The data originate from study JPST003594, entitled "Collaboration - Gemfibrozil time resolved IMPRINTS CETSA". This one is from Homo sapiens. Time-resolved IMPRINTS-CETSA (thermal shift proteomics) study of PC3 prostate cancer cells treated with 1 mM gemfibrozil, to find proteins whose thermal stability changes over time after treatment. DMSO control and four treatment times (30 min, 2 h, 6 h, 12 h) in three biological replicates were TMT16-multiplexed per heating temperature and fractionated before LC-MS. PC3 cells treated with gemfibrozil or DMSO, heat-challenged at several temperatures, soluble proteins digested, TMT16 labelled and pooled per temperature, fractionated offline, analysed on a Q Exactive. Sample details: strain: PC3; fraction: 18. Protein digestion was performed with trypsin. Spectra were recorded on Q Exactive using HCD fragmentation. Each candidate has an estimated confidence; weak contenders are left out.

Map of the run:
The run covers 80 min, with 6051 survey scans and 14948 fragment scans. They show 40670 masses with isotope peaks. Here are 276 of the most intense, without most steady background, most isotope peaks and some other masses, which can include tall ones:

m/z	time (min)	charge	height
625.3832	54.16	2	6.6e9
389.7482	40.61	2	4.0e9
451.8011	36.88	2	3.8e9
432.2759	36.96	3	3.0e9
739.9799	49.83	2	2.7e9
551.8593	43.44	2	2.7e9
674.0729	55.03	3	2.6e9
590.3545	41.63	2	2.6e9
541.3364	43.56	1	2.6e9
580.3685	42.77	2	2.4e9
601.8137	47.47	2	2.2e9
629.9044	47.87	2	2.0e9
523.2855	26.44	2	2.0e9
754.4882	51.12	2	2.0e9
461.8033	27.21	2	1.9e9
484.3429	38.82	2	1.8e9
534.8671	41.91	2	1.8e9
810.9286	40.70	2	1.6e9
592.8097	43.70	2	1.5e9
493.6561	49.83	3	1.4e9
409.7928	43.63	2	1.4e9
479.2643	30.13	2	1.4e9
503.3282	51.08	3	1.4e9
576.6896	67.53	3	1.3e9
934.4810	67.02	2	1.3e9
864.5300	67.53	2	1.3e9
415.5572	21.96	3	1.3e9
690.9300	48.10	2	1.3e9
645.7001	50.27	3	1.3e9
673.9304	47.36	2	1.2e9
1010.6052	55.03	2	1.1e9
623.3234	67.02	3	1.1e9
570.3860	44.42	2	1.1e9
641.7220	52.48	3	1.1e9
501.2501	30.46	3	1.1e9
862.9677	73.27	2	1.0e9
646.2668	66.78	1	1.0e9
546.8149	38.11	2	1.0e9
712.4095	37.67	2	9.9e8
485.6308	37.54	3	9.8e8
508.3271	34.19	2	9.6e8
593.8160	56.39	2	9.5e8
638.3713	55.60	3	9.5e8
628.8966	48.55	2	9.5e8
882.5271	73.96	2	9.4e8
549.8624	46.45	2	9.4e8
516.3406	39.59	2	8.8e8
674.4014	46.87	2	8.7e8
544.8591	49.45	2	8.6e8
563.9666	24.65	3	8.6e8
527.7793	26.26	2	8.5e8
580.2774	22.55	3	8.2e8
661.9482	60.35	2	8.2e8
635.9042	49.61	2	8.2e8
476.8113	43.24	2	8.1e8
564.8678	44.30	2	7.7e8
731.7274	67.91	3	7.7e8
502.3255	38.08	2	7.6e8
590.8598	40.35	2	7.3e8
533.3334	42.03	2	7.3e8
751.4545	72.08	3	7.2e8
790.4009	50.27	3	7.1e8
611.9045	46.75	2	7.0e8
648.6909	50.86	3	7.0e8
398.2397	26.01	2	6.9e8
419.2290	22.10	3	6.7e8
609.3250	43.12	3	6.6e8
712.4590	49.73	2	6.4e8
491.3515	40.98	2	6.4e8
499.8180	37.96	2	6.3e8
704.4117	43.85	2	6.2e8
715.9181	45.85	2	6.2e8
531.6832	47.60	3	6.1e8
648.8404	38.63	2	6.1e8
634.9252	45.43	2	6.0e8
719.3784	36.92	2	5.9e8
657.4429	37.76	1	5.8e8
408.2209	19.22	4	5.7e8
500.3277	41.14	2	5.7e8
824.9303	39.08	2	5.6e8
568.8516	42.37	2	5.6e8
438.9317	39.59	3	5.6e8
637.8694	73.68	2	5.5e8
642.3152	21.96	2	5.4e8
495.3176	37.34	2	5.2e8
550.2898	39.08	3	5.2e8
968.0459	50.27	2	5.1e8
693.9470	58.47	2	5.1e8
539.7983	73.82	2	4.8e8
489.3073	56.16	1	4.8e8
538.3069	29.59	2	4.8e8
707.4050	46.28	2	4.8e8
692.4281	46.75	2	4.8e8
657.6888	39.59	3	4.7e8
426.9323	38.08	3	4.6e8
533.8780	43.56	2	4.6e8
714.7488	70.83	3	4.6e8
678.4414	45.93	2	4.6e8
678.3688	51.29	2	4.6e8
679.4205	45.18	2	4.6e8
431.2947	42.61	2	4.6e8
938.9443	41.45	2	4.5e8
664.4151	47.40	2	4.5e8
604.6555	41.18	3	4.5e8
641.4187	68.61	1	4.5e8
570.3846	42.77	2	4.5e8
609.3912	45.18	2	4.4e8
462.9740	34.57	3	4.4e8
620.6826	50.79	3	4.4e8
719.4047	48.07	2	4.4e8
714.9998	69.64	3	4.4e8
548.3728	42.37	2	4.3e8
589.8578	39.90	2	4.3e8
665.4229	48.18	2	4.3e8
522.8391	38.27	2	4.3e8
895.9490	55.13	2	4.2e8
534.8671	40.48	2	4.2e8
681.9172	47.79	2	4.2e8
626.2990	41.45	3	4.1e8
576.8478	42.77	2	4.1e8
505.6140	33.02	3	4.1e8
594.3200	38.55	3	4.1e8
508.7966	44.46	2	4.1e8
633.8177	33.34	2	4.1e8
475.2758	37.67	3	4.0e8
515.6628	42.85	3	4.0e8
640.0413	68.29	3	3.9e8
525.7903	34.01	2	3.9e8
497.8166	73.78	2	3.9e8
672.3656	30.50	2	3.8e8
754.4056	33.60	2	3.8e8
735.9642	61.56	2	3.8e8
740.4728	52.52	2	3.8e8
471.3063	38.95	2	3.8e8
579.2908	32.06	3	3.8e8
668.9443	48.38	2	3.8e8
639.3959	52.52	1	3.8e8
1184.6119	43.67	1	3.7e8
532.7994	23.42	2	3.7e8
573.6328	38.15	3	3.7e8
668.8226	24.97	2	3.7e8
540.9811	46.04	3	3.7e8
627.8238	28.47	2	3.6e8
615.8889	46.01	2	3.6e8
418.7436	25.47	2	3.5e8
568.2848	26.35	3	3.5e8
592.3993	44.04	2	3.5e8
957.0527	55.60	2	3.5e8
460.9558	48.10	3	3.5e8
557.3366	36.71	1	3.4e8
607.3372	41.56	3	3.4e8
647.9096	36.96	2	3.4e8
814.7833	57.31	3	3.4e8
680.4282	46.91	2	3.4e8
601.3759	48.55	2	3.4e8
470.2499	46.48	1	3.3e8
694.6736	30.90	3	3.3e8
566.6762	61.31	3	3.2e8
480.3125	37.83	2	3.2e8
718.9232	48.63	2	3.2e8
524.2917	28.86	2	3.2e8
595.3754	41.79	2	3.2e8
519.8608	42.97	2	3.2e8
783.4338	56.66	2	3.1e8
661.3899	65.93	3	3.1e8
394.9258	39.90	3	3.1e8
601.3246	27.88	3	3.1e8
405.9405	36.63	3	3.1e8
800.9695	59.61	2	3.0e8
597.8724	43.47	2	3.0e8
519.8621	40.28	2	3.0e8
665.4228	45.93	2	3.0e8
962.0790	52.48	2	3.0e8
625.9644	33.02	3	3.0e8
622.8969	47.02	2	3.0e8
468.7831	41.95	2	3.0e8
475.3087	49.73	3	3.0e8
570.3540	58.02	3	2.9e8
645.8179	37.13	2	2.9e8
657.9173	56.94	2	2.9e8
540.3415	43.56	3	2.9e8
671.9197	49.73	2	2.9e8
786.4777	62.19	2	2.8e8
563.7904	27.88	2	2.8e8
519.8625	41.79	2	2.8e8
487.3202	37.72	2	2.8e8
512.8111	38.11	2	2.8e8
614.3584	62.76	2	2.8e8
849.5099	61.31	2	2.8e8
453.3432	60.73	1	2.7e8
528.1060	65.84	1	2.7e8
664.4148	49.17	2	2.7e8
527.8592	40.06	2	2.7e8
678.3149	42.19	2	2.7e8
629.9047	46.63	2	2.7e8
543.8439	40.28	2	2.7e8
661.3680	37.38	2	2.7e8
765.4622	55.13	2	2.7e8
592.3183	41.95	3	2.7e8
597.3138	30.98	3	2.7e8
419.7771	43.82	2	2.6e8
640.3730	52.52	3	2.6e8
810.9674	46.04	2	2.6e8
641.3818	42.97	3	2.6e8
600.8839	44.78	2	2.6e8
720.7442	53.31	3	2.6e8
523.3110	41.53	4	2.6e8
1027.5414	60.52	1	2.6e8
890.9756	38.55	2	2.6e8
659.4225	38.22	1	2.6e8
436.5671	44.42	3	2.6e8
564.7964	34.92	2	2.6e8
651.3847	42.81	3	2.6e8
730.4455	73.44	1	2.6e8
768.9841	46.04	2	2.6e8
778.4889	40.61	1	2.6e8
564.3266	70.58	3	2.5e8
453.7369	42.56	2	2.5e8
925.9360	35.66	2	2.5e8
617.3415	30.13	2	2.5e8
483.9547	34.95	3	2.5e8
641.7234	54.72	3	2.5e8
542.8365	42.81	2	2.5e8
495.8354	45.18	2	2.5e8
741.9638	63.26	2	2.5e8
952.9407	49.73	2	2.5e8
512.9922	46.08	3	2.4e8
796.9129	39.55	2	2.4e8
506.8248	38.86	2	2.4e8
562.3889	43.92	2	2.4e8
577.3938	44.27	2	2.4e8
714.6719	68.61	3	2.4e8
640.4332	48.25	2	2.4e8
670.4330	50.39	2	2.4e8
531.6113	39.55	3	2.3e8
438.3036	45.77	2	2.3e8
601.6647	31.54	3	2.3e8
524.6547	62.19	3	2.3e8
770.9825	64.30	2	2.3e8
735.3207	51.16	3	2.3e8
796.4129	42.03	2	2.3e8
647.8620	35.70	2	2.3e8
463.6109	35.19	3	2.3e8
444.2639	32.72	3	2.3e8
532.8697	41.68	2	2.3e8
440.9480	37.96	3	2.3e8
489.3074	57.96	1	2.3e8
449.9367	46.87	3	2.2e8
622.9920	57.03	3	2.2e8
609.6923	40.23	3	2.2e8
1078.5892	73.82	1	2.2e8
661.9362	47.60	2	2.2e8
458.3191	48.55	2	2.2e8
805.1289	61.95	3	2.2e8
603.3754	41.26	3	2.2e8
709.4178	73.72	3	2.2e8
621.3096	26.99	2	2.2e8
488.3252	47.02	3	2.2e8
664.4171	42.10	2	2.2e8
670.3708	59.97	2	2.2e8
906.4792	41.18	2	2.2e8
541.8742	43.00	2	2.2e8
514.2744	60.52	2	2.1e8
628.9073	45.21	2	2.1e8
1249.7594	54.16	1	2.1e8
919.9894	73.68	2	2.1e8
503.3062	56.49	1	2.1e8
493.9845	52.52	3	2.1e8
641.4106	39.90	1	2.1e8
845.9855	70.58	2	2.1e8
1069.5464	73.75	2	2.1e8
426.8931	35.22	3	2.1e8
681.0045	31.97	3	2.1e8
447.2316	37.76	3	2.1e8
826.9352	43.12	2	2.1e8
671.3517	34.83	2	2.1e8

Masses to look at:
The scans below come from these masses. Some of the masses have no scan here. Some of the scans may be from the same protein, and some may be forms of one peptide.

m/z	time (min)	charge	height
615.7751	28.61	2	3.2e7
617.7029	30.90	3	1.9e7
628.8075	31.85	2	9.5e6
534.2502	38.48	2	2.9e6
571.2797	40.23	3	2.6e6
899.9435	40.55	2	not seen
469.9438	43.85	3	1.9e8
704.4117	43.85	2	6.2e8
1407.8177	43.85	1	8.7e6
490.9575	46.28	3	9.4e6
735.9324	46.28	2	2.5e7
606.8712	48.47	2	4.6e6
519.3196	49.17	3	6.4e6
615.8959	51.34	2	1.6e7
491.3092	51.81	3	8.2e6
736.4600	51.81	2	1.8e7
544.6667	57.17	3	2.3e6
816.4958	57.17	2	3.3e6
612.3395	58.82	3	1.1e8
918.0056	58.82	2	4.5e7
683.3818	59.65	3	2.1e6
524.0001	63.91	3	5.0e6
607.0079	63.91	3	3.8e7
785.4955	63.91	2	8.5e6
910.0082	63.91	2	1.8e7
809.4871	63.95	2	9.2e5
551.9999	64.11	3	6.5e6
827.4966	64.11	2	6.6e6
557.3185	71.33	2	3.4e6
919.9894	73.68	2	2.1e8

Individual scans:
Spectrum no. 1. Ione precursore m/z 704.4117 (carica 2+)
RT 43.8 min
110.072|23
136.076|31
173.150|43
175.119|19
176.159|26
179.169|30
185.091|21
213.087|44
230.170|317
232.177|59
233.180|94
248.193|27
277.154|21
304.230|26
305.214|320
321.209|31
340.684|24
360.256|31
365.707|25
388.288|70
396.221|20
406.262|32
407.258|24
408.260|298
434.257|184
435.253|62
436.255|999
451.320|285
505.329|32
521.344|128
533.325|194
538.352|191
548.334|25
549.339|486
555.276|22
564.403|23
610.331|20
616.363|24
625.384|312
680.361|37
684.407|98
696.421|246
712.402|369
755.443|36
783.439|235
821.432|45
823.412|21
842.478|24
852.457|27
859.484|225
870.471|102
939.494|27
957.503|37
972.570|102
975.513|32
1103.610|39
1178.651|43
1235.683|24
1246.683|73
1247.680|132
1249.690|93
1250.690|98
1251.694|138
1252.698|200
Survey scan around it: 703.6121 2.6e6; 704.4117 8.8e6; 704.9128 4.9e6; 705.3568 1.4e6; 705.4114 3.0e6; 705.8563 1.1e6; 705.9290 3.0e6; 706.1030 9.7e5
Interpreted peaks: 451.320 [y1], 538.352 [y2], 625.384 [y3], 696.421 [y4], 859.484 [y5], 972.570 [y6], 436.255 [b1], 549.339 [b2], 712.402 [b3], 783.439 [b4], 870.471 [b5], 957.503 [b6], 852.457 [b5-H2O], 939.494 [b6-H2O], 408.260 [a1], 521.344 [a2], 684.407 [a3], 755.443 [a4], 842.478 [a5], 277.154 [internal IY], 136.076 [imm Y], 305.214 [cleaved tag]
Assignment: (+304.21)-MIYASSK(+304.21) (very strong, 99%)

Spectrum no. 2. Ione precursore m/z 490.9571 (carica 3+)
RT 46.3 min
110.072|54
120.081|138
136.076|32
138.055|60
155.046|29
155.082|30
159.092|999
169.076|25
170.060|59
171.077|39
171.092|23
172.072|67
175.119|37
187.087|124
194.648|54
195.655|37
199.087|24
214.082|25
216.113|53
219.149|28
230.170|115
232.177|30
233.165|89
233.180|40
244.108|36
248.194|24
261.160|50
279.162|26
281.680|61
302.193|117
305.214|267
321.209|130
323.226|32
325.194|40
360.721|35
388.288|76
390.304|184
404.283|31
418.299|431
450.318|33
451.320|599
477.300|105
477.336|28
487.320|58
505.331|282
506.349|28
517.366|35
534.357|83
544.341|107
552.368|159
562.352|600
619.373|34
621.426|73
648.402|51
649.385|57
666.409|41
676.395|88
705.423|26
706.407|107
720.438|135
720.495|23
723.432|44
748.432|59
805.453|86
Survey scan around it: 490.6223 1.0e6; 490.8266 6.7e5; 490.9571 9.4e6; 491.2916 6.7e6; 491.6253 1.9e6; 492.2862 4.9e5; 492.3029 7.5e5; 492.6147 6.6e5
Interpreted peaks: 451.320 [y1], 552.368 [y2], 666.409 [y3], 723.432 [y4], 418.299 [b1], 505.331 [b2], 562.352 [b3], 748.432 [b4], 805.453 [b5], 648.402 [y3-H2O], 649.385 [y3-NH3], 325.194 [y3-NH3++], 705.423 [y4-H2O], 706.407 [y4-NH3], 487.320 [b2-H2O], 544.341 [b3-H2O], 390.304 [a1], 477.336 [a2], 534.357 [a3], 720.438 [a4], 172.072 [internal GN], 216.113 [internal GW-CO], 244.108 [internal GW], 159.092 [imm W], 305.214 [cleaved tag]
Assignment: (+304.21)-ISGWGNTK(+304.21) (very strong, 99%)

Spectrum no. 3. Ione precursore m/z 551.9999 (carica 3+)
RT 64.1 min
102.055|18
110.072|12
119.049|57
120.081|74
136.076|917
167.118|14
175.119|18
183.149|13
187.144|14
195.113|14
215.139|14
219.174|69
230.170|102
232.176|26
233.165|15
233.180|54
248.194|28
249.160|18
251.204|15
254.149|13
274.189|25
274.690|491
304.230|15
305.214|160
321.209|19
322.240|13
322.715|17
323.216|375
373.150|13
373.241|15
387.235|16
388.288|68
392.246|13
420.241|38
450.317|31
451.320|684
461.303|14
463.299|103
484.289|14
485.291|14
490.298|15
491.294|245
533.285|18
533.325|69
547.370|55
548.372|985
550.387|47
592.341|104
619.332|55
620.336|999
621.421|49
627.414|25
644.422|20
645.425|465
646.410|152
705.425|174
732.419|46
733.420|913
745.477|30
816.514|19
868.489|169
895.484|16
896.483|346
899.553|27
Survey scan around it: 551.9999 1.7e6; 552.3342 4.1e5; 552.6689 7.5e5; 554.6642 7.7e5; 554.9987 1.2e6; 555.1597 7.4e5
Interpreted peaks: 451.320 [y1], 548.372 [y2], 274.690 [y2++], 645.425 [y3], 323.216 [y3++], 491.294 [b1], 620.336 [b2], 733.420 [b3], 896.483 [b4], 627.414 [y3-H2O], 463.299 [a1], 592.341 [a2], 705.425 [a3], 868.489 [a4], 167.118 [internal PP-CO], 195.113 [internal PP], 102.055 [imm E], 136.076 [imm Y], 305.214 [cleaved tag]
Assignment: (+304.21)-WELYIPPK(+304.21) (very strong, 99%)
Probable second peptide in the scan: (+304.21)-DLIVATIAVK(+304.21), charge 3, m/z 551.03; its peaks: 533.325 [b2], 550.387 [y2], 621.421 [y3], 646.410 [b3], 745.477 [b4], 816.514 [b5]

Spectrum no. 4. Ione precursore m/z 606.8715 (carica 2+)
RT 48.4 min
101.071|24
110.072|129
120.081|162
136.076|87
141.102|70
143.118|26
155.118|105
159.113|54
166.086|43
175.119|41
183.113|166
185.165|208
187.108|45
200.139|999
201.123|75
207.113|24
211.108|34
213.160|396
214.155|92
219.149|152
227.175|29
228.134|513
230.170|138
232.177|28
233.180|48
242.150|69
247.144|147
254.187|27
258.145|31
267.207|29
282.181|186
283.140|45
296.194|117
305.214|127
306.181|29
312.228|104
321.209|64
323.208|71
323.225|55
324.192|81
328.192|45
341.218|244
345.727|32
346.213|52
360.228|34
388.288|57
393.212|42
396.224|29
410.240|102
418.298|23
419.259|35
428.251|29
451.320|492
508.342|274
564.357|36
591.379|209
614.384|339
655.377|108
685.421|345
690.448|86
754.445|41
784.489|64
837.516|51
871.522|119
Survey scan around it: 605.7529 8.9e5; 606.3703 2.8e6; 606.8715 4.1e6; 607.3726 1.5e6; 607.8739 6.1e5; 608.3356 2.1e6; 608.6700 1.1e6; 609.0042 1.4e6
Interpreted peaks: 451.320 [y1], 508.342 [y2], 655.377 [y3], 754.445 [y4], 213.160 [b2], 312.228 [b3], 591.379 [y3-CH4SO], 690.448 [y4-CH4SO], 837.516 [y5-CH4SO], 185.165 [a2], 346.213 [internal VFV], 360.228 [internal LVF], 120.081 [imm F], 305.214 [cleaved tag]
Assignment: VLVFVM(+15.99)GK(+304.21) (very strong, 99%)

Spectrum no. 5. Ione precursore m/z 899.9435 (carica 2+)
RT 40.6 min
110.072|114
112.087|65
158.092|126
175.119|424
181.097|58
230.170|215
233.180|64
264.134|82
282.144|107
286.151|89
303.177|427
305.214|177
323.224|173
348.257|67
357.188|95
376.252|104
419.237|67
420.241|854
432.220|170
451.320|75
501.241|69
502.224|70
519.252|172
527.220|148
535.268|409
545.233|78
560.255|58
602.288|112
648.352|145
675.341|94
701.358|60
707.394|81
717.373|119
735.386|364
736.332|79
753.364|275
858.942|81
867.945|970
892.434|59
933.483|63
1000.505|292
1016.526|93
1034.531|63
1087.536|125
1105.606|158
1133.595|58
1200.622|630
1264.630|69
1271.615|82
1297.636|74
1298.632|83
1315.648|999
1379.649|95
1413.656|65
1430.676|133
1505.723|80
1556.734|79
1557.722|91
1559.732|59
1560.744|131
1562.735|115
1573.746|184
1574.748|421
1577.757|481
Interpreted peaks: 175.119 [y1], 303.177 [y3], 432.220 [y4], 519.252 [y5], 1264.630 [y12], 1379.649 [y13], 420.241 [b1], 535.268 [b2], 648.352 [b3], 735.386 [b4], 933.483 [b6], 1034.531 [b7], 1133.595 [b8], 158.092 [y1-NH3], 286.151 [y3-NH3], 501.241 [y5-H2O], 502.224 [y5-NH3], 602.288 [y6-CH4SO], 701.358 [y7-CH4SO], 1000.505 [y10-CH4SO], 1087.536 [y11-CH4SO], 1200.622 [y12-CH4SO], 1315.648 [y13-CH4SO], 717.373 [b4-H2O], 1016.526 [b7-H2O], 1105.606 [a8], 867.945 [precursor-CH4SO++], 112.087 [imm R-NH3], 305.214 [cleaved tag]
Assignment: (+304.21)-N(+0.98)DLSPTTVM(+15.99)SEGAR (very strong, 99%)

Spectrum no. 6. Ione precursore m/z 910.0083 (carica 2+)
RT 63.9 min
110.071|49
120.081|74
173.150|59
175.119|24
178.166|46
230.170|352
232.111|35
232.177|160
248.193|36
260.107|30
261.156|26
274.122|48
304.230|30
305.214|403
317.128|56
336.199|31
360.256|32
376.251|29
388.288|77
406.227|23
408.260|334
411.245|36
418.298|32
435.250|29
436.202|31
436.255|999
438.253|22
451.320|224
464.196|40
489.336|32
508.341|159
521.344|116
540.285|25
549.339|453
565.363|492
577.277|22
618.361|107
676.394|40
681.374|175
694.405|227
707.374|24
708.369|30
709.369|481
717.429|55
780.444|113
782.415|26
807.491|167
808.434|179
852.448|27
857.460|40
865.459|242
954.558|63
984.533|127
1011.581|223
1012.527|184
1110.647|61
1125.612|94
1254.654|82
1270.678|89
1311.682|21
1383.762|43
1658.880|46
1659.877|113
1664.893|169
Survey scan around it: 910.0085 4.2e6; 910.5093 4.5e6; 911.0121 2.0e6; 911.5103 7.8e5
Interpreted peaks: 451.320 [y1], 508.341 [y2], 565.363 [y3], 694.405 [y4], 807.491 [y5], 954.558 [y6], 1011.581 [y7], 1110.647 [y8], 1270.678 [y9], 1383.762 [y10], 436.255 [b1], 549.339 [b2], 709.369 [b3], 808.434 [b4], 865.459 [b5], 1012.527 [b6], 1125.612 [b7], 1254.654 [b8], 1311.682 [b9], 676.394 [y4-H2O], 408.260 [a1], 521.344 [a2], 681.374 [a3], 780.444 [a4], 984.533 [a6], 232.111 [internal C(+57.02)V-CO], 260.107 [internal C(+57.02)V], 274.122 [internal IC(+57.02)], 317.128 [internal C(+57.02)VG], 464.196 [internal C(+57.02)VGF], 120.081 [imm F], 305.214 [cleaved tag]
Assignment: (+304.21)-MIC(+57.02)VGFLEGGK(+304.21) (very strong, 99%)

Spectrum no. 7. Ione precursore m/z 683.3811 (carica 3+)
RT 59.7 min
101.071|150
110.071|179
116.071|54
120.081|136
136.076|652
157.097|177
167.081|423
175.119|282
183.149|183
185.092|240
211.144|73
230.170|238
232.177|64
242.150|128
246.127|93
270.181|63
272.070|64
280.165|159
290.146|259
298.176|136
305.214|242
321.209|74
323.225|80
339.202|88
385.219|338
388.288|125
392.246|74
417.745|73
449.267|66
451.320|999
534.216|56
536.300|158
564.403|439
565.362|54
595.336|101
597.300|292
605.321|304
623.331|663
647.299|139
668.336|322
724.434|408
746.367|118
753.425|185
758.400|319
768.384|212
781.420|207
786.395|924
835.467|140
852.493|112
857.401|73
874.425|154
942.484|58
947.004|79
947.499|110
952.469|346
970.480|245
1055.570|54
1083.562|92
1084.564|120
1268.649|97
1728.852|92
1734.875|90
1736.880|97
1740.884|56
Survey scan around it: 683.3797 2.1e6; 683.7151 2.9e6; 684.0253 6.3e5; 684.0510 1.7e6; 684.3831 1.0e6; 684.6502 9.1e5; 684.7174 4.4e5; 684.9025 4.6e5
Interpreted peaks: 451.320 [y1], 564.403 [y2], 724.434 [y3], 852.493 [y4], 392.246 [b1], 449.267 [b2], 536.300 [b3], 623.331 [b4], 786.395 [b5], 970.480 [b7], 1083.562 [b8], 835.467 [y4-NH3], 605.321 [b4-H2O], 768.384 [b5-H2O], 952.469 [b7-H2O], 595.336 [a4], 758.400 [a5], 942.484 [a7], 1055.570 [a8], 157.097 [internal PS-CO], 167.081 [internal PS-H2O], 185.092 [internal PS], 242.150 [internal LQ], 280.165 [internal PSL-H2O], 298.176 [internal PSL], 101.071 [imm Q], 136.076 [imm Y], 305.214 [cleaved tag], 1084.564 [b8 13C]
Assignment: (+304.21)-SGSSYPSLLQC(+57.02)LK(+304.21) (very strong, 99%)

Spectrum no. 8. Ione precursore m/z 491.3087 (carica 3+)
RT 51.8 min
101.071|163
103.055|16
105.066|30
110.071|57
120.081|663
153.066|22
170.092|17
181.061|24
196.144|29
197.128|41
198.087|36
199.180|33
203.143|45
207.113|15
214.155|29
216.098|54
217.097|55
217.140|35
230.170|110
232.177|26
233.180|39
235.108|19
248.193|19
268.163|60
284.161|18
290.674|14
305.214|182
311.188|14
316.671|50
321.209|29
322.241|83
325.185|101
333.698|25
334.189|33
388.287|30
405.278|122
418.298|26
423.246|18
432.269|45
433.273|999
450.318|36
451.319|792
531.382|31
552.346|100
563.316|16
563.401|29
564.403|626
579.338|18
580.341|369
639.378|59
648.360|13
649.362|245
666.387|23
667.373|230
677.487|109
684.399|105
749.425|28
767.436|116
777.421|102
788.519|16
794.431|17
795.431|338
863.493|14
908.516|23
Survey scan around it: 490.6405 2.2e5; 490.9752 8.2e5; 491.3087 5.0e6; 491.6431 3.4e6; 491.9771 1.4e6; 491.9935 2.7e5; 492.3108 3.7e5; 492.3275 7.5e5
Interpreted peaks: 451.319 [y1], 564.403 [y2], 677.487 [y3], 433.273 [b1], 580.341 [b2], 667.373 [b3], 795.431 [b4], 908.516 [b5], 788.519 [y4-NH3], 563.316 [b2-NH3], 649.362 [b3-H2O], 777.421 [b4-H2O], 405.278 [a1], 552.346 [a2], 639.378 [a3], 767.436 [a4], 198.087 [internal SQ-H2O], 207.113 [internal FS-CO], 216.098 [internal SQ], 217.097 [internal FS-H2O], 235.108 [internal FS], 101.071 [imm Q], 120.081 [imm F], 305.214 [cleaved tag]
Assignment: (+304.21)-QFSQILK(+304.21) (very strong, 99%)

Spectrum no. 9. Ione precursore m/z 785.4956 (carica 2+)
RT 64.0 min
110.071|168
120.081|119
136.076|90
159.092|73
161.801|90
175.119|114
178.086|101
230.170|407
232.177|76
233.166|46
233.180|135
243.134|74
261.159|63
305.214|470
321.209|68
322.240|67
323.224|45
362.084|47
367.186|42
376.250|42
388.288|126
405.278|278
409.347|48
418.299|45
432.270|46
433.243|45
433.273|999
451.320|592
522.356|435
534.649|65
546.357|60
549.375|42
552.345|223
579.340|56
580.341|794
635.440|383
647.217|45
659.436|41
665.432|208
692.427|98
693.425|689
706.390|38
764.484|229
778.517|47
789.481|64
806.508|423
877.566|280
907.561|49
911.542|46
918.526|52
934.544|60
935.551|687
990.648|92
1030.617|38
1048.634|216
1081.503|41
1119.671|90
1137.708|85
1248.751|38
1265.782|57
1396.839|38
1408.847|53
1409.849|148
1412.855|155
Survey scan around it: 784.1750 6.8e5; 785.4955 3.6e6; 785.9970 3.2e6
Interpreted peaks: 451.320 [y1], 522.356 [y2], 635.440 [y3], 764.484 [y4], 877.566 [y5], 990.648 [y6], 433.273 [b1], 580.341 [b2], 693.425 [b3], 806.508 [b4], 935.551 [b5], 1048.634 [b6], 1119.671 [b7], 789.481 [b4-NH3], 918.526 [b5-NH3], 1030.617 [b6-H2O], 405.278 [a1], 552.345 [a2], 665.432 [a3], 778.517 [a4], 907.561 [a5], 233.166 [internal FI-CO], 243.134 [internal LE], 261.159 [internal FI], 120.081 [imm F], 305.214 [cleaved tag]
Assignment: (+304.21)-QFILELAK(+304.21) (very strong, 99%)

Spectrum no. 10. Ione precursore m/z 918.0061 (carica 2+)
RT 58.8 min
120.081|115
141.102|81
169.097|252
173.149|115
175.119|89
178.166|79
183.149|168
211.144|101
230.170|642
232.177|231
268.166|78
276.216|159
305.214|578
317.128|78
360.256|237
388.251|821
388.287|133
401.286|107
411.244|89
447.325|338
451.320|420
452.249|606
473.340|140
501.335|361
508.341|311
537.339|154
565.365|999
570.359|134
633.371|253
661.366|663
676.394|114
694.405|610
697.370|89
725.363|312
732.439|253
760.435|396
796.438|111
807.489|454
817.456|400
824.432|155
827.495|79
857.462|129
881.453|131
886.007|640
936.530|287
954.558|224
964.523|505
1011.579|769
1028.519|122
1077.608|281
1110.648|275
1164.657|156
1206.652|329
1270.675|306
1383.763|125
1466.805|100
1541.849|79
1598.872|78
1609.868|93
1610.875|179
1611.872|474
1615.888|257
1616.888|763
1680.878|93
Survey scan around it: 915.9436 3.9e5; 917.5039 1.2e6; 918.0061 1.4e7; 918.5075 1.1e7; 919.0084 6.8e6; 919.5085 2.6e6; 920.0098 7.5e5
Relative to scan 6, the neutral mass is about 16.00 Da heavier. The peaks in common include that scan's y2, y3, y4, y5, y6, y7, y8 and y10. Shifted by that mass: scan 6's b1 to 452.249, b3 to 725.363, b4 to 824.432, b5 to 881.453, b6 to 1028.519.
Interpreted peaks: 451.320 [y1], 508.341 [y2], 565.365 [y3], 694.405 [y4], 807.489 [y5], 954.558 [y6], 1011.579 [y7], 1110.648 [y8], 1383.763 [y10], 452.249 [b1], 725.363 [b3], 824.432 [b4], 881.453 [b5], 1028.519 [b6], 676.394 [y4-H2O], 501.335 [b2-CH4SO], 661.366 [b3-CH4SO], 760.435 [b4-CH4SO], 817.456 [b5-CH4SO], 964.523 [b6-CH4SO], 1077.608 [b7-CH4SO], 1206.652 [b8-CH4SO], 537.339 [a2], 697.370 [a3], 796.438 [a4], 886.007 [precursor-CH4SO++], 317.128 [internal C(+57.02)VG], 120.081 [imm F], 305.214 [cleaved tag]
Assignment: (+304.21)-M(+15.99)IC(+57.02)VGFLEGGK(+304.21) (very strong, 99%)

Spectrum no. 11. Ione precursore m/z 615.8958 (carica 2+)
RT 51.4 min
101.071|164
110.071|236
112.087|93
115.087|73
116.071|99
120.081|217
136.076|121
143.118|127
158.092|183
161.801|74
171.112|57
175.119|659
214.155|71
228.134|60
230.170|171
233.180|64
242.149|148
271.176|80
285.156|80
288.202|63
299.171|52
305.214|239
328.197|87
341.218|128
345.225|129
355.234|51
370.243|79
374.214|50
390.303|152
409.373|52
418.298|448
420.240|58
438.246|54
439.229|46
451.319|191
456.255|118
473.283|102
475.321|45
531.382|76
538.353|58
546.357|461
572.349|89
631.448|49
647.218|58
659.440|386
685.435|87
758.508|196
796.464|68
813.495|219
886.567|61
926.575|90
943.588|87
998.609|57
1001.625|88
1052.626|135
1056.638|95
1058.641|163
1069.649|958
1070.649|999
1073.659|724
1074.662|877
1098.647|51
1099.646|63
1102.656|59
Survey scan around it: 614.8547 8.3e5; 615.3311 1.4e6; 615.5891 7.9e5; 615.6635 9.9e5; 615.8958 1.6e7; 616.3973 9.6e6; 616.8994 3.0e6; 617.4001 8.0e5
Interpreted peaks: 175.119 [y1], 288.202 [y2], 345.225 [y3], 473.283 [y4], 572.349 [y5], 685.435 [y6], 813.495 [y7], 418.298 [b1], 546.357 [b2], 659.440 [b3], 758.508 [b4], 886.567 [b5], 943.588 [b6], 158.092 [y1-NH3], 271.176 [y2-NH3], 328.197 [y3-NH3], 456.255 [y4-NH3], 796.464 [y7-NH3], 390.303 [a1], 631.448 [a3], 285.156 [internal VQG], 299.171 [internal QGI], 341.218 [internal QLV], 101.071 [imm Q], 112.087 [imm R-NH3], 305.214 [cleaved tag]
Assignment: (+304.21)-LQLVQGIR (very strong, 99%)

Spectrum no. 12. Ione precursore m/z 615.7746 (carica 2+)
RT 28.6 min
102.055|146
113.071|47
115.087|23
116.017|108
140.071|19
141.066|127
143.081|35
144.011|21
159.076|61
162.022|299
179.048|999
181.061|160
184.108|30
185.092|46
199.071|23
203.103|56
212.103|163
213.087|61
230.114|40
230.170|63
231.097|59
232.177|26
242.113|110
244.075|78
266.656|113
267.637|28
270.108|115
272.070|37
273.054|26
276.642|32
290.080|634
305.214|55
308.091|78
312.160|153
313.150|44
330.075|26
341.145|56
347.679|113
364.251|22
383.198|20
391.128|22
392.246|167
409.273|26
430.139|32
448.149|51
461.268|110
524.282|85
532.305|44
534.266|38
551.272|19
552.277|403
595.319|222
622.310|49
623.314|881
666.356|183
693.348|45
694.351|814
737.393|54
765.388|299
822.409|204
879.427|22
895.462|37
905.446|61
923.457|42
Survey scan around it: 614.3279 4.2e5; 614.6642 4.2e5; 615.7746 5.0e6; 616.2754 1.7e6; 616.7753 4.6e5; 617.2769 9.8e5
Interpreted peaks: 179.048 [y1], 308.091 [y2], 392.246 [b1], 552.277 [b2], 623.314 [b3], 694.351 [b4], 765.388 [b5], 822.409 [b6], 923.457 [b7], 290.080 [y2-H2O], 391.128 [y3-H2O], 448.149 [y4-H2O], 534.266 [b2-H2O], 905.446 [b7-H2O], 364.251 [a1], 524.282 [a2], 595.319 [a3], 666.356 [a4], 737.393 [a5], 895.462 [a7], 115.087 [internal AA-CO], 141.066 [internal GT-H2O], 143.081 [internal AA], 159.076 [internal GT], 203.103 [internal TE-CO], 212.103 [internal AGT-H2O], 213.087 [internal TE-H2O], 230.114 [internal AGT], 231.097 [internal TE], 102.055 [imm E], 305.214 [cleaved tag]
Assignment: (+304.21)-SC(+57.02)AAAGTEC(+57.02) (very strong, 99%)

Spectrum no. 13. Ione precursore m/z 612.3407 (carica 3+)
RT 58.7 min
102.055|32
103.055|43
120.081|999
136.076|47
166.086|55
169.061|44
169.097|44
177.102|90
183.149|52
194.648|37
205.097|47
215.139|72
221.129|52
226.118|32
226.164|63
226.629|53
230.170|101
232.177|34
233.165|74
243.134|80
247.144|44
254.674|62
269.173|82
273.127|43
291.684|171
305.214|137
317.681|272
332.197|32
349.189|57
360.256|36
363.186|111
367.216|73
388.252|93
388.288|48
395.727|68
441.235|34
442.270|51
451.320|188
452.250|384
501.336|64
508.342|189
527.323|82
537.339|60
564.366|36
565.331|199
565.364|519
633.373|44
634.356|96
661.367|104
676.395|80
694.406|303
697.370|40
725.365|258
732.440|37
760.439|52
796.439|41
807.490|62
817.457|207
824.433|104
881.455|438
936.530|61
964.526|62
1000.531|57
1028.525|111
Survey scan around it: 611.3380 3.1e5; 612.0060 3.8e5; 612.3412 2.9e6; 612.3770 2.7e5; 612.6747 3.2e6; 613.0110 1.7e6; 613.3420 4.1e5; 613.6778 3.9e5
Same neutral mass as scan 10, at another charge and at about the same time. The peaks in common include that scan's b4, b5, b6, y1, y2, y3, y4 and y5.
Interpreted peaks: 451.320 [y1], 226.164 [y1++], 508.342 [y2], 254.674 [y2++], 565.364 [y3], 694.406 [y4], 807.490 [y5], 452.250 [b1], 565.331 [b2], 725.365 [b3], 824.433 [b4], 881.455 [b5], 1028.525 [b6], 676.395 [y4-H2O], 501.336 [b2-CH4SO], 661.367 [b3-CH4SO], 760.439 [b4-CH4SO], 817.457 [b5-CH4SO], 964.526 [b6-CH4SO], 537.339 [a2], 697.370 [a3], 796.439 [a4], 1000.531 [a6], 177.102 [internal GF-CO], 205.097 [internal GF], 215.139 [internal LE-CO], 243.134 [internal LE], 102.055 [imm E], 120.081 [imm F], 305.214 [cleaved tag]
Assignment: (+304.21)-M(+15.99)IC(+57.02)VGFLEGGK(+304.21) (very strong, 99%)

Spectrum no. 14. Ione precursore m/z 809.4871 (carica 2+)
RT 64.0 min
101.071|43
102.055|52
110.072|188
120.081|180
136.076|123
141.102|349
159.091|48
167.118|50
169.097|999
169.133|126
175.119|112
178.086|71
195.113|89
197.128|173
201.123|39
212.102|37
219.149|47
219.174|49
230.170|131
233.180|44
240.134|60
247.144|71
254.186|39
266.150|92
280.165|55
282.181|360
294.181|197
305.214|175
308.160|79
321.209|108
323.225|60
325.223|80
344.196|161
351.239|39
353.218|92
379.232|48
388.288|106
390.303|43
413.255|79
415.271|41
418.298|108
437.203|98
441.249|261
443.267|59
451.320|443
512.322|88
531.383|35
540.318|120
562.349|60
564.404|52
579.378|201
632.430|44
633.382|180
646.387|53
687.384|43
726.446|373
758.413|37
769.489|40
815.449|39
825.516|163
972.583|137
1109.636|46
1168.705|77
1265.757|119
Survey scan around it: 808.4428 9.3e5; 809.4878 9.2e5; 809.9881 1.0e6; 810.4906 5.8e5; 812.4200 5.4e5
Interpreted peaks: nothing assigned
Assignment: none found

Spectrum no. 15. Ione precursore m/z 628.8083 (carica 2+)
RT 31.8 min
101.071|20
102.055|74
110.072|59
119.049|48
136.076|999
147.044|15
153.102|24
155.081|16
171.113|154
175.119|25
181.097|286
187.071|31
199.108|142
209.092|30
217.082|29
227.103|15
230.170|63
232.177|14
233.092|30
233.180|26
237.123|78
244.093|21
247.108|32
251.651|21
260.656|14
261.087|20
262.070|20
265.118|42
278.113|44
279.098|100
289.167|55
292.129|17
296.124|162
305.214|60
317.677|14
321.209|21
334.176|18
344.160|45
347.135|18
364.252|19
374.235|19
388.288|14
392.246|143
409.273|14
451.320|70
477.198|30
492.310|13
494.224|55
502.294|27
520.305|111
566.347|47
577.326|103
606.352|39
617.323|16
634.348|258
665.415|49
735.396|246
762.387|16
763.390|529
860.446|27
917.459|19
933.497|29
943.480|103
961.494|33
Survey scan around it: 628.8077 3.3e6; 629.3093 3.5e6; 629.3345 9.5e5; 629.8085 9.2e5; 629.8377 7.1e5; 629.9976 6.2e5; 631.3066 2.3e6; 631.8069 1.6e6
Interpreted peaks: 296.124 [y2], 494.224 [y4], 392.246 [b1], 520.305 [b2], 577.326 [b3], 634.348 [b4], 763.390 [b5], 860.446 [b6], 961.494 [b7], 278.113 [y2-H2O], 279.098 [y2-NH3], 477.198 [y4-NH3], 502.294 [b2-H2O], 617.323 [b4-NH3], 943.480 [b7-H2O], 364.252 [a1], 492.310 [a2], 606.352 [a4], 735.396 [a5], 933.497 [a7], 171.113 [internal PT-CO], 181.097 [internal PT-H2O], 187.071 [internal GE], 199.108 [internal PT], 209.092 [internal EP-H2O], 227.103 [internal EP], 237.123 [internal TY-CO], 244.093 [internal GGE], 247.108 [internal TY-H2O], 265.118 [internal TY], 101.071 [imm Q], 102.055 [imm E], 136.076 [imm Y], 305.214 [cleaved tag]
Assignment: (+304.21)-SQGGEPTYN (very strong, 99%)

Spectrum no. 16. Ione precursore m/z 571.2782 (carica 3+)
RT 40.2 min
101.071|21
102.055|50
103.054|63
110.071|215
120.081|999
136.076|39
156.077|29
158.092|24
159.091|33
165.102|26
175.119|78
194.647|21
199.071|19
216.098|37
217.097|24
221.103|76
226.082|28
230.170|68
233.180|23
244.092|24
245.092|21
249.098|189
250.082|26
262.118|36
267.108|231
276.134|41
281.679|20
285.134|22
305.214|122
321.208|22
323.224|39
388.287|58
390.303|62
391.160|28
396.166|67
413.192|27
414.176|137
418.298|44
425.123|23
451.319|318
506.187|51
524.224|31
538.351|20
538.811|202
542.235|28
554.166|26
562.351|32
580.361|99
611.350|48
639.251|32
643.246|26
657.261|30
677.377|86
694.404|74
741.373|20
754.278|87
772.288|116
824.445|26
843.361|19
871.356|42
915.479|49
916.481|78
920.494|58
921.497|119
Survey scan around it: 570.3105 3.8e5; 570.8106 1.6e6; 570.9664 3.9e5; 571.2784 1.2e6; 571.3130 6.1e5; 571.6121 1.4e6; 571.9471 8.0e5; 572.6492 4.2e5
Interpreted peaks: 451.319 [y1], 580.361 [y2], 694.404 [y3], 267.108 [b2], 414.176 [b3], 542.235 [b4], 657.261 [b5], 772.288 [b6], 871.356 [b7], 562.351 [y2-H2O], 281.679 [y2-H2O++], 677.377 [y3-NH3], 824.445 [y4-NH3], 249.098 [b2-H2O], 396.166 [b3-H2O], 524.224 [b4-H2O], 639.251 [b5-H2O], 754.278 [b6-H2O], 102.055 [a1], 843.361 [a7], 216.098 [internal QD-CO], 244.092 [internal QD], 262.118 [internal FN], 276.134 [internal FQ], 285.134 [internal HF], 391.160 [internal FQD], 413.192 [internal HFQ], 506.187 [internal FQDD], 101.071 [imm Q], 110.071 [imm H], 120.081 [imm F], 305.214 [cleaved tag]
Assignment: EHFQDDVFNEK(+304.21) (very strong, 99%)

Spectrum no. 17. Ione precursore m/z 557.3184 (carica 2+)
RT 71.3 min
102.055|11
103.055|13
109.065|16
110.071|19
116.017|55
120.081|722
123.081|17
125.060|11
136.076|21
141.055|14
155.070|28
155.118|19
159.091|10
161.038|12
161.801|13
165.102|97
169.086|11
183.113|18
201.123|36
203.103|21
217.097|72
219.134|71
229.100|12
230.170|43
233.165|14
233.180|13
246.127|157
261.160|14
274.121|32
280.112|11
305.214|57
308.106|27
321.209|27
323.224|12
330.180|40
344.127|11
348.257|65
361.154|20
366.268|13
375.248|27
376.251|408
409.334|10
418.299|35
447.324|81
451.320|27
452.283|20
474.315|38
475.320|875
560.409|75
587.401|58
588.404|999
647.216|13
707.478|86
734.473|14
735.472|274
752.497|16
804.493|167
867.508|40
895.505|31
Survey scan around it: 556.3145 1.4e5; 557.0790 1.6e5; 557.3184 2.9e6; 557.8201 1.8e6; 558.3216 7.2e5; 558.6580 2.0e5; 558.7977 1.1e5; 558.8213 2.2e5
Interpreted peaks: 219.134 [y2], 376.251 [b1], 475.320 [b2], 588.404 [b3], 735.472 [b4], 895.505 [b5], 201.123 [y2-H2O], 361.154 [y3-H2O], 348.257 [a1], 447.324 [a2], 560.409 [a3], 707.478 [a4], 867.508 [a5], 233.165 [internal LF-CO], 246.127 [internal C(+57.02)L-CO], 261.160 [internal LF], 274.121 [internal C(+57.02)L], 280.112 [internal FC(+57.02)-CO], 308.106 [internal FC(+57.02)], 120.081 [imm F], 305.214 [cleaved tag]
Assignment: (+304.21)-AVLFC(+57.02)LS (weak, 55%) or (+304.21)-AVIFC(+57.02)LS (very weak, 30%) or other (very weak, 15%)
Leucine and isoleucine cannot be told apart here.

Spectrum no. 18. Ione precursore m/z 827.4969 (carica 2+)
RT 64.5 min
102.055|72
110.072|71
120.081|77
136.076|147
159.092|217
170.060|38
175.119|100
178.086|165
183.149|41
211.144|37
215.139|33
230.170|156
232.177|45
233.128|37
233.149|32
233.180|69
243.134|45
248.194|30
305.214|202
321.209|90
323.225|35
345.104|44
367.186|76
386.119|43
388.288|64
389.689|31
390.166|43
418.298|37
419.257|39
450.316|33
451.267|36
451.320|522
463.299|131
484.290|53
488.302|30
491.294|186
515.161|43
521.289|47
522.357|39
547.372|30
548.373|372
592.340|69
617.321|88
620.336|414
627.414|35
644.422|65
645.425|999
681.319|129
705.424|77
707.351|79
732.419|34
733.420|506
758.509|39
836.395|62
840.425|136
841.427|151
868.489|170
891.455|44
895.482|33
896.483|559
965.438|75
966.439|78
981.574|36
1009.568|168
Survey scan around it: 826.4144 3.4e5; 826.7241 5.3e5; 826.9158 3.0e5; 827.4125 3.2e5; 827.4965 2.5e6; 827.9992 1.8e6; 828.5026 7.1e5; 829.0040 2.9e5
The same neutral mass as scan 3, in a different charge state and at about the same time. The peaks in common include scan 3's b1, b2, b3, b4, y1, y2 and y3.
Interpreted peaks: 451.320 [y1], 548.373 [y2], 645.425 [y3], 758.509 [y4], 491.294 [b1], 620.336 [b2], 733.420 [b3], 896.483 [b4], 1009.568 [b5], 627.414 [y3-H2O], 463.299 [a1], 592.340 [a2], 705.424 [a3], 868.489 [a4], 981.574 [a5], 183.149 [internal IP-CO], 211.144 [internal IP], 215.139 [internal EL-CO], 243.134 [internal EL], 102.055 [imm E], 136.076 [imm Y], 159.092 [imm W], 305.214 [cleaved tag]
Assignment: (+304.21)-WELYIPPK(+304.21) (very strong, 99%)

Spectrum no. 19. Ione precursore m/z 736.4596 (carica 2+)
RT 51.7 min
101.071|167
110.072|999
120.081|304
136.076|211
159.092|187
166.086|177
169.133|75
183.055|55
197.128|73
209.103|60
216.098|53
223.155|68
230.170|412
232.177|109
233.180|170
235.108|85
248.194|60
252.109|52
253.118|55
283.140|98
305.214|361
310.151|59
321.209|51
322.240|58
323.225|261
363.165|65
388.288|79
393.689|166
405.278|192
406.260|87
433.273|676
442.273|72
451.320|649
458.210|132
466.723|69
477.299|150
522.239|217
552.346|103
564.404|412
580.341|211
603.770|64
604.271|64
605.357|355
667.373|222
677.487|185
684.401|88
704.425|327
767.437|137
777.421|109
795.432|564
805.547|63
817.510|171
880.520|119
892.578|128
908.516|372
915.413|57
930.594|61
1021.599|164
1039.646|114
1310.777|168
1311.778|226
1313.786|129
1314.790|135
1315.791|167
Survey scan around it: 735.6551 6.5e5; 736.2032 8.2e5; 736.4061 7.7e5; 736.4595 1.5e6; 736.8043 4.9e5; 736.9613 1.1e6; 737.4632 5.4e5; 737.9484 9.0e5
Same neutral mass as scan 8, in a different charge state and at about the same time. Recurring here: that scan's b1, b2, b3, b4, b5, y1, y2 and y3.
Interpreted peaks: 451.320 [y1], 564.404 [y2], 677.487 [y3], 805.547 [y4], 892.578 [y5], 1039.646 [y6], 433.273 [b1], 580.341 [b2], 667.373 [b3], 795.432 [b4], 908.516 [b5], 1021.599 [b6], 777.421 [b4-H2O], 405.278 [a1], 552.346 [a2], 767.437 [a4], 880.520 [a5], 363.165 [internal FSQ], 101.071 [imm Q], 120.081 [imm F], 305.214 [cleaved tag]
Assignment: (+304.21)-QFSQILK(+304.21) (very strong, 99%)

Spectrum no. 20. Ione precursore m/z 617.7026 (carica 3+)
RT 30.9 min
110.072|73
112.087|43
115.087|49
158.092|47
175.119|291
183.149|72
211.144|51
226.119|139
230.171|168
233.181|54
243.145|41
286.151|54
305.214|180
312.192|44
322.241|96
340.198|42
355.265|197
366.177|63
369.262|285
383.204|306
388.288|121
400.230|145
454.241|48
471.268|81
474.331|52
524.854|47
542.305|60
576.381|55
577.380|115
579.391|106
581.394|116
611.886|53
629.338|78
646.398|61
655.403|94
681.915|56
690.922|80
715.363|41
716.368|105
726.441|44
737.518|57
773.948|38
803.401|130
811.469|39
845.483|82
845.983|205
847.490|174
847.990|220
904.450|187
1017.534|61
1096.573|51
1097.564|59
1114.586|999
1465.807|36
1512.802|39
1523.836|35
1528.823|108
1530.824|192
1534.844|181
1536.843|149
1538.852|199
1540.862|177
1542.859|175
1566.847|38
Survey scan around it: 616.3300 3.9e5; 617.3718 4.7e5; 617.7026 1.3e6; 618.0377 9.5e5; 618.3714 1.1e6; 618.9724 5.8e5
Interpreted peaks: 175.119 [y1], 400.230 [y3], 471.268 [y4], 542.305 [y5], 629.338 [y6], 716.368 [y7], 803.401 [y8], 904.450 [y9], 1017.534 [y10], 1114.586 [y11], 737.518 [b1], 369.262 [b1++], 474.331 [b3++], 524.854 [b4++], 611.886 [b6++], 655.403 [b7++], 690.922 [b8++], 726.441 [b9++], 158.092 [y1-NH3], 286.151 [y2-NH3], 383.204 [y3-NH3], 454.241 [y4-NH3], 1096.573 [y11-H2O], 1097.564 [y11-NH3], 646.398 [b7-H2O++], 681.915 [b8-H2O++], 183.149 [internal PL-CO], 211.144 [internal PL], 226.119 [internal PQ], 312.192 [internal PLT], 112.087 [imm R-NH3], 305.214 [cleaved tag]
Assignment: (+304.21)-K(+304.21)PLTSSSAAPQR (very strong, 99%)

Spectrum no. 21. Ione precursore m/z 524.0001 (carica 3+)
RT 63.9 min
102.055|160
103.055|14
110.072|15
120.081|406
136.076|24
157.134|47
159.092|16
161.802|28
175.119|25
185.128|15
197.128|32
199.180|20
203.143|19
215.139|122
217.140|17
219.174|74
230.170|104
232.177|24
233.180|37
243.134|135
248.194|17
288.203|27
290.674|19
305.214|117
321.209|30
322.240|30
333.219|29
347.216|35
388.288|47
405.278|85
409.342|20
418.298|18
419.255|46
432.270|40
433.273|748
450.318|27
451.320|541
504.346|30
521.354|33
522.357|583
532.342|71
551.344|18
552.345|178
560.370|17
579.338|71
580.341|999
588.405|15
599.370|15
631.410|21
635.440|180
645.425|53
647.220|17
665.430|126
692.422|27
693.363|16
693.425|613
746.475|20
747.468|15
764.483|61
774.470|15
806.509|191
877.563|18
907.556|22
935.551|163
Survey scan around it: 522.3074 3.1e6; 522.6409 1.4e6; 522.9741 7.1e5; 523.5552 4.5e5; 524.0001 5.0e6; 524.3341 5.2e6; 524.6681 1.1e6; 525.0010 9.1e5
Same neutral mass as scan 9, in a different charge state and at about the same time. Recurring here: scan 9's b3, b4, b5, y1, y2, y3, y4 and y5.
Interpreted peaks: 451.320 [y1], 522.357 [y2], 635.440 [y3], 764.483 [y4], 877.563 [y5], 433.273 [b1], 580.341 [b2], 693.425 [b3], 806.509 [b4], 935.551 [b5], 504.346 [y2-H2O], 746.475 [y4-H2O], 405.278 [a1], 552.345 [a2], 665.430 [a3], 907.556 [a5], 157.134 [internal LA-CO], 185.128 [internal LA], 215.139 [internal LE-CO], 243.134 [internal LE], 102.055 [imm E], 120.081 [imm F], 305.214 [cleaved tag]
Assignment: (+304.21)-QFILELAK(+304.21) (very strong, 99%)

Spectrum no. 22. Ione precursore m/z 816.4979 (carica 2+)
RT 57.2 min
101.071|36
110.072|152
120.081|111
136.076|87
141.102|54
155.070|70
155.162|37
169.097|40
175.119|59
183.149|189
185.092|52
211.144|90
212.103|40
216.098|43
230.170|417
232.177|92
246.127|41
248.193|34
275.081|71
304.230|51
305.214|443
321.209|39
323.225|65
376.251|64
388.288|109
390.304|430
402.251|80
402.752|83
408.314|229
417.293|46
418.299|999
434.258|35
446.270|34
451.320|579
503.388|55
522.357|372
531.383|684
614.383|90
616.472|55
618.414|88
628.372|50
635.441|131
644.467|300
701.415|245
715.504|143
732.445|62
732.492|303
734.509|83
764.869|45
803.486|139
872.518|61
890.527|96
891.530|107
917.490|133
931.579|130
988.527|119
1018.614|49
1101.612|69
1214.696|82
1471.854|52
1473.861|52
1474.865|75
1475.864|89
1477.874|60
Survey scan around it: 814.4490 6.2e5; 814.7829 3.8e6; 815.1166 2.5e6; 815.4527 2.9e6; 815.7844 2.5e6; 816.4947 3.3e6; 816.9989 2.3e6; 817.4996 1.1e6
Interpreted peaks: 451.320 [y1], 614.383 [y2], 701.415 [y3], 917.490 [y5], 988.527 [y6], 1101.612 [y7], 1214.696 [y8], 418.299 [b1], 531.383 [b2], 644.467 [b3], 715.504 [b4], 931.579 [b6], 1018.614 [b7], 390.304 [a1], 503.388 [a2], 616.472 [a3], 136.076 [imm Y], 305.214 [cleaved tag]
Assignment: (+304.21)-ILLATDSYK(+304.21) (very strong, 99%)

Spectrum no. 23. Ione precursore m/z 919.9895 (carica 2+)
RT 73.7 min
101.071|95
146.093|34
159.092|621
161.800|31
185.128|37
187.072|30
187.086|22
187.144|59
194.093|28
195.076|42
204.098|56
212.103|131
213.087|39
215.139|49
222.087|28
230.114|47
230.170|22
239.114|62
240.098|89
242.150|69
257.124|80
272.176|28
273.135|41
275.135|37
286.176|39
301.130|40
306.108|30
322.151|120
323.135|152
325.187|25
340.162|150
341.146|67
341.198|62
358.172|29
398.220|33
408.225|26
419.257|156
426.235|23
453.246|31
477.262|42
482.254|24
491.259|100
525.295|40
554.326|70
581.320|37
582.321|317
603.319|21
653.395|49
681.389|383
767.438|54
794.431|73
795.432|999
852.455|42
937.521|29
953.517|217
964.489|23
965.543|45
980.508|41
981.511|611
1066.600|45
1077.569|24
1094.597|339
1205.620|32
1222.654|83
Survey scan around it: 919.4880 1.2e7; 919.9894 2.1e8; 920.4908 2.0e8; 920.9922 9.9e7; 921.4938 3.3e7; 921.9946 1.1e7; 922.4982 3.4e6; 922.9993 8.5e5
Interpreted peaks: 204.098 [y2], 275.135 [y3], 419.257 [b1], 582.321 [b2], 681.389 [b3], 795.432 [b4], 981.511 [b5], 1094.597 [b6], 1222.654 [b7], 187.072 [y2-NH3], 257.124 [y3-H2O], 964.489 [b5-NH3], 1077.569 [b6-NH3], 1205.620 [b7-NH3], 554.326 [a2], 653.395 [a3], 767.438 [a4], 953.517 [a5], 1066.600 [a6], 185.128 [internal IA], 187.144 [internal TI-CO], 212.103 [internal QT-H2O], 215.139 [internal TI], 230.114 [internal QT], 242.150 [internal IQ], 273.135 [internal NW-CO], 286.176 [internal TIA], 301.130 [internal NW], 340.162 [internal QQT-H2O], 358.172 [internal QQT], 101.071 [imm Q], 159.092 [imm W]
Assignment: (+304.21)-NYVNWIQQTIAAN (very strong, 99%)

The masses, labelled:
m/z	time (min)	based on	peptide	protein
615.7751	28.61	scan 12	(+304.21)-SC(+57.02)AAAGTEC(+57.02)	Trypsin (P00761) of Sus scrofa, a contaminant
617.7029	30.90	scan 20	(+304.21)-K(+304.21)PLTSSSAAPQR	MAPRE1
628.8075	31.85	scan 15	(+304.21)-SQGGEPTYN	PFN2
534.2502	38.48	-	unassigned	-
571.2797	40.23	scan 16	EHFQDDVFNEK(+304.21)	NAMPT
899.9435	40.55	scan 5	(+304.21)-N(+0.98)DLSPTTVM(+15.99)SEGAR	BLVRB
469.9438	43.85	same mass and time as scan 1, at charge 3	(+304.21)-MIYASSK(+304.21)	CFL1 (or a close relative)
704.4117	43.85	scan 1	(+304.21)-MIYASSK(+304.21)	CFL1 (or a close relative)
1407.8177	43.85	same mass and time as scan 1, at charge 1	(+304.21)-MIYASSK(+304.21)	CFL1 (or a close relative)
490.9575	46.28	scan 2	(+304.21)-ISGWGNTK(+304.21)	Trypsin (P00761) of Sus scrofa, a contaminant
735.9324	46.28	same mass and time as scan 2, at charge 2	(+304.21)-ISGWGNTK(+304.21)	Trypsin (P00761) of Sus scrofa, a contaminant
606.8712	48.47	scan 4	VLVFVM(+15.99)GK(+304.21)	PFN2
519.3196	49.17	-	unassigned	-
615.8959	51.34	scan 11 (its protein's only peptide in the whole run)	(+304.21)-LQLVQGIR	PATL1 (rests on one peptide)
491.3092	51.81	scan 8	(+304.21)-QFSQILK(+304.21)	GBE1
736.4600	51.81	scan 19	(+304.21)-QFSQILK(+304.21)	GBE1
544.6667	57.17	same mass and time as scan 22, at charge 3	(+304.21)-ILLATDSYK(+304.21)	NAMPT
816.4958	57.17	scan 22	(+304.21)-ILLATDSYK(+304.21)	NAMPT
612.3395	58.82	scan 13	(+304.21)-M(+15.99)IC(+57.02)VGFLEGGK(+304.21)	Trypsin (P00761) of Sus scrofa, a contaminant
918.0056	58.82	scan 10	(+304.21)-M(+15.99)IC(+57.02)VGFLEGGK(+304.21)	Trypsin (P00761) of Sus scrofa, a contaminant
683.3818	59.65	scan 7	(+304.21)-SGSSYPSLLQC(+57.02)LK(+304.21)	Trypsin (P00761) of Sus scrofa, a contaminant
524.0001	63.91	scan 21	(+304.21)-QFILELAK(+304.21)	CDC37
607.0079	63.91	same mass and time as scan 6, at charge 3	(+304.21)-MIC(+57.02)VGFLEGGK(+304.21)	Trypsin (P00761) of Sus scrofa, a contaminant
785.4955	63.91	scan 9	(+304.21)-QFILELAK(+304.21)	CDC37
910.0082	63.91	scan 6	(+304.21)-MIC(+57.02)VGFLEGGK(+304.21)	Trypsin (P00761) of Sus scrofa, a contaminant
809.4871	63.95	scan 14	unassigned	-
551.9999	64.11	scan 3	(+304.21)-WELYIPPK(+304.21)	GBE1
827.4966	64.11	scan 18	(+304.21)-WELYIPPK(+304.21)	GBE1
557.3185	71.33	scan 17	(+304.21)-AVLFC(+57.02)LS (I or L uncertain)	CFL1 (or a close relative)
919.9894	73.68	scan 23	(+304.21)-NYVNWIQQTIAAN	Trypsin (P00761) of Sus scrofa, a contaminant

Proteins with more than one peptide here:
- Scans 1 and 17: 2 peptides of Cofilin-1 (CFL1, P23528). These scans cover residues 35-41 and 115-121 of its 166 residues. Each could also come from a close relative.
- Scans 2, 6, 7, 10, 12, 13 and 23: 5 peptides of Trypsin (P00761, Sus scrofa), a common contaminant. These scans cover residues 116-124, 126-133, 135-147, 168-178 and 219-231 of its 231 residues.
- Scans 3, 8, 18 and 19: 2 peptides of 1,4-alpha-glucan-branching enzyme (GBE1, Q04446). These scans cover residues 51-57 and 122-129 of its 702 residues.
- Scans 4 and 15: 2 peptides of Profilin-2 (PFN2, P35080). These scans cover residues 92-100 and 109-116 of its 140 residues.
- Scans 16 and 22: 2 peptides of Nicotinamide phosphoribosyltransferase (NAMPT, P43490). These scans cover residues 11-19 and 89-99 of its 491 residues.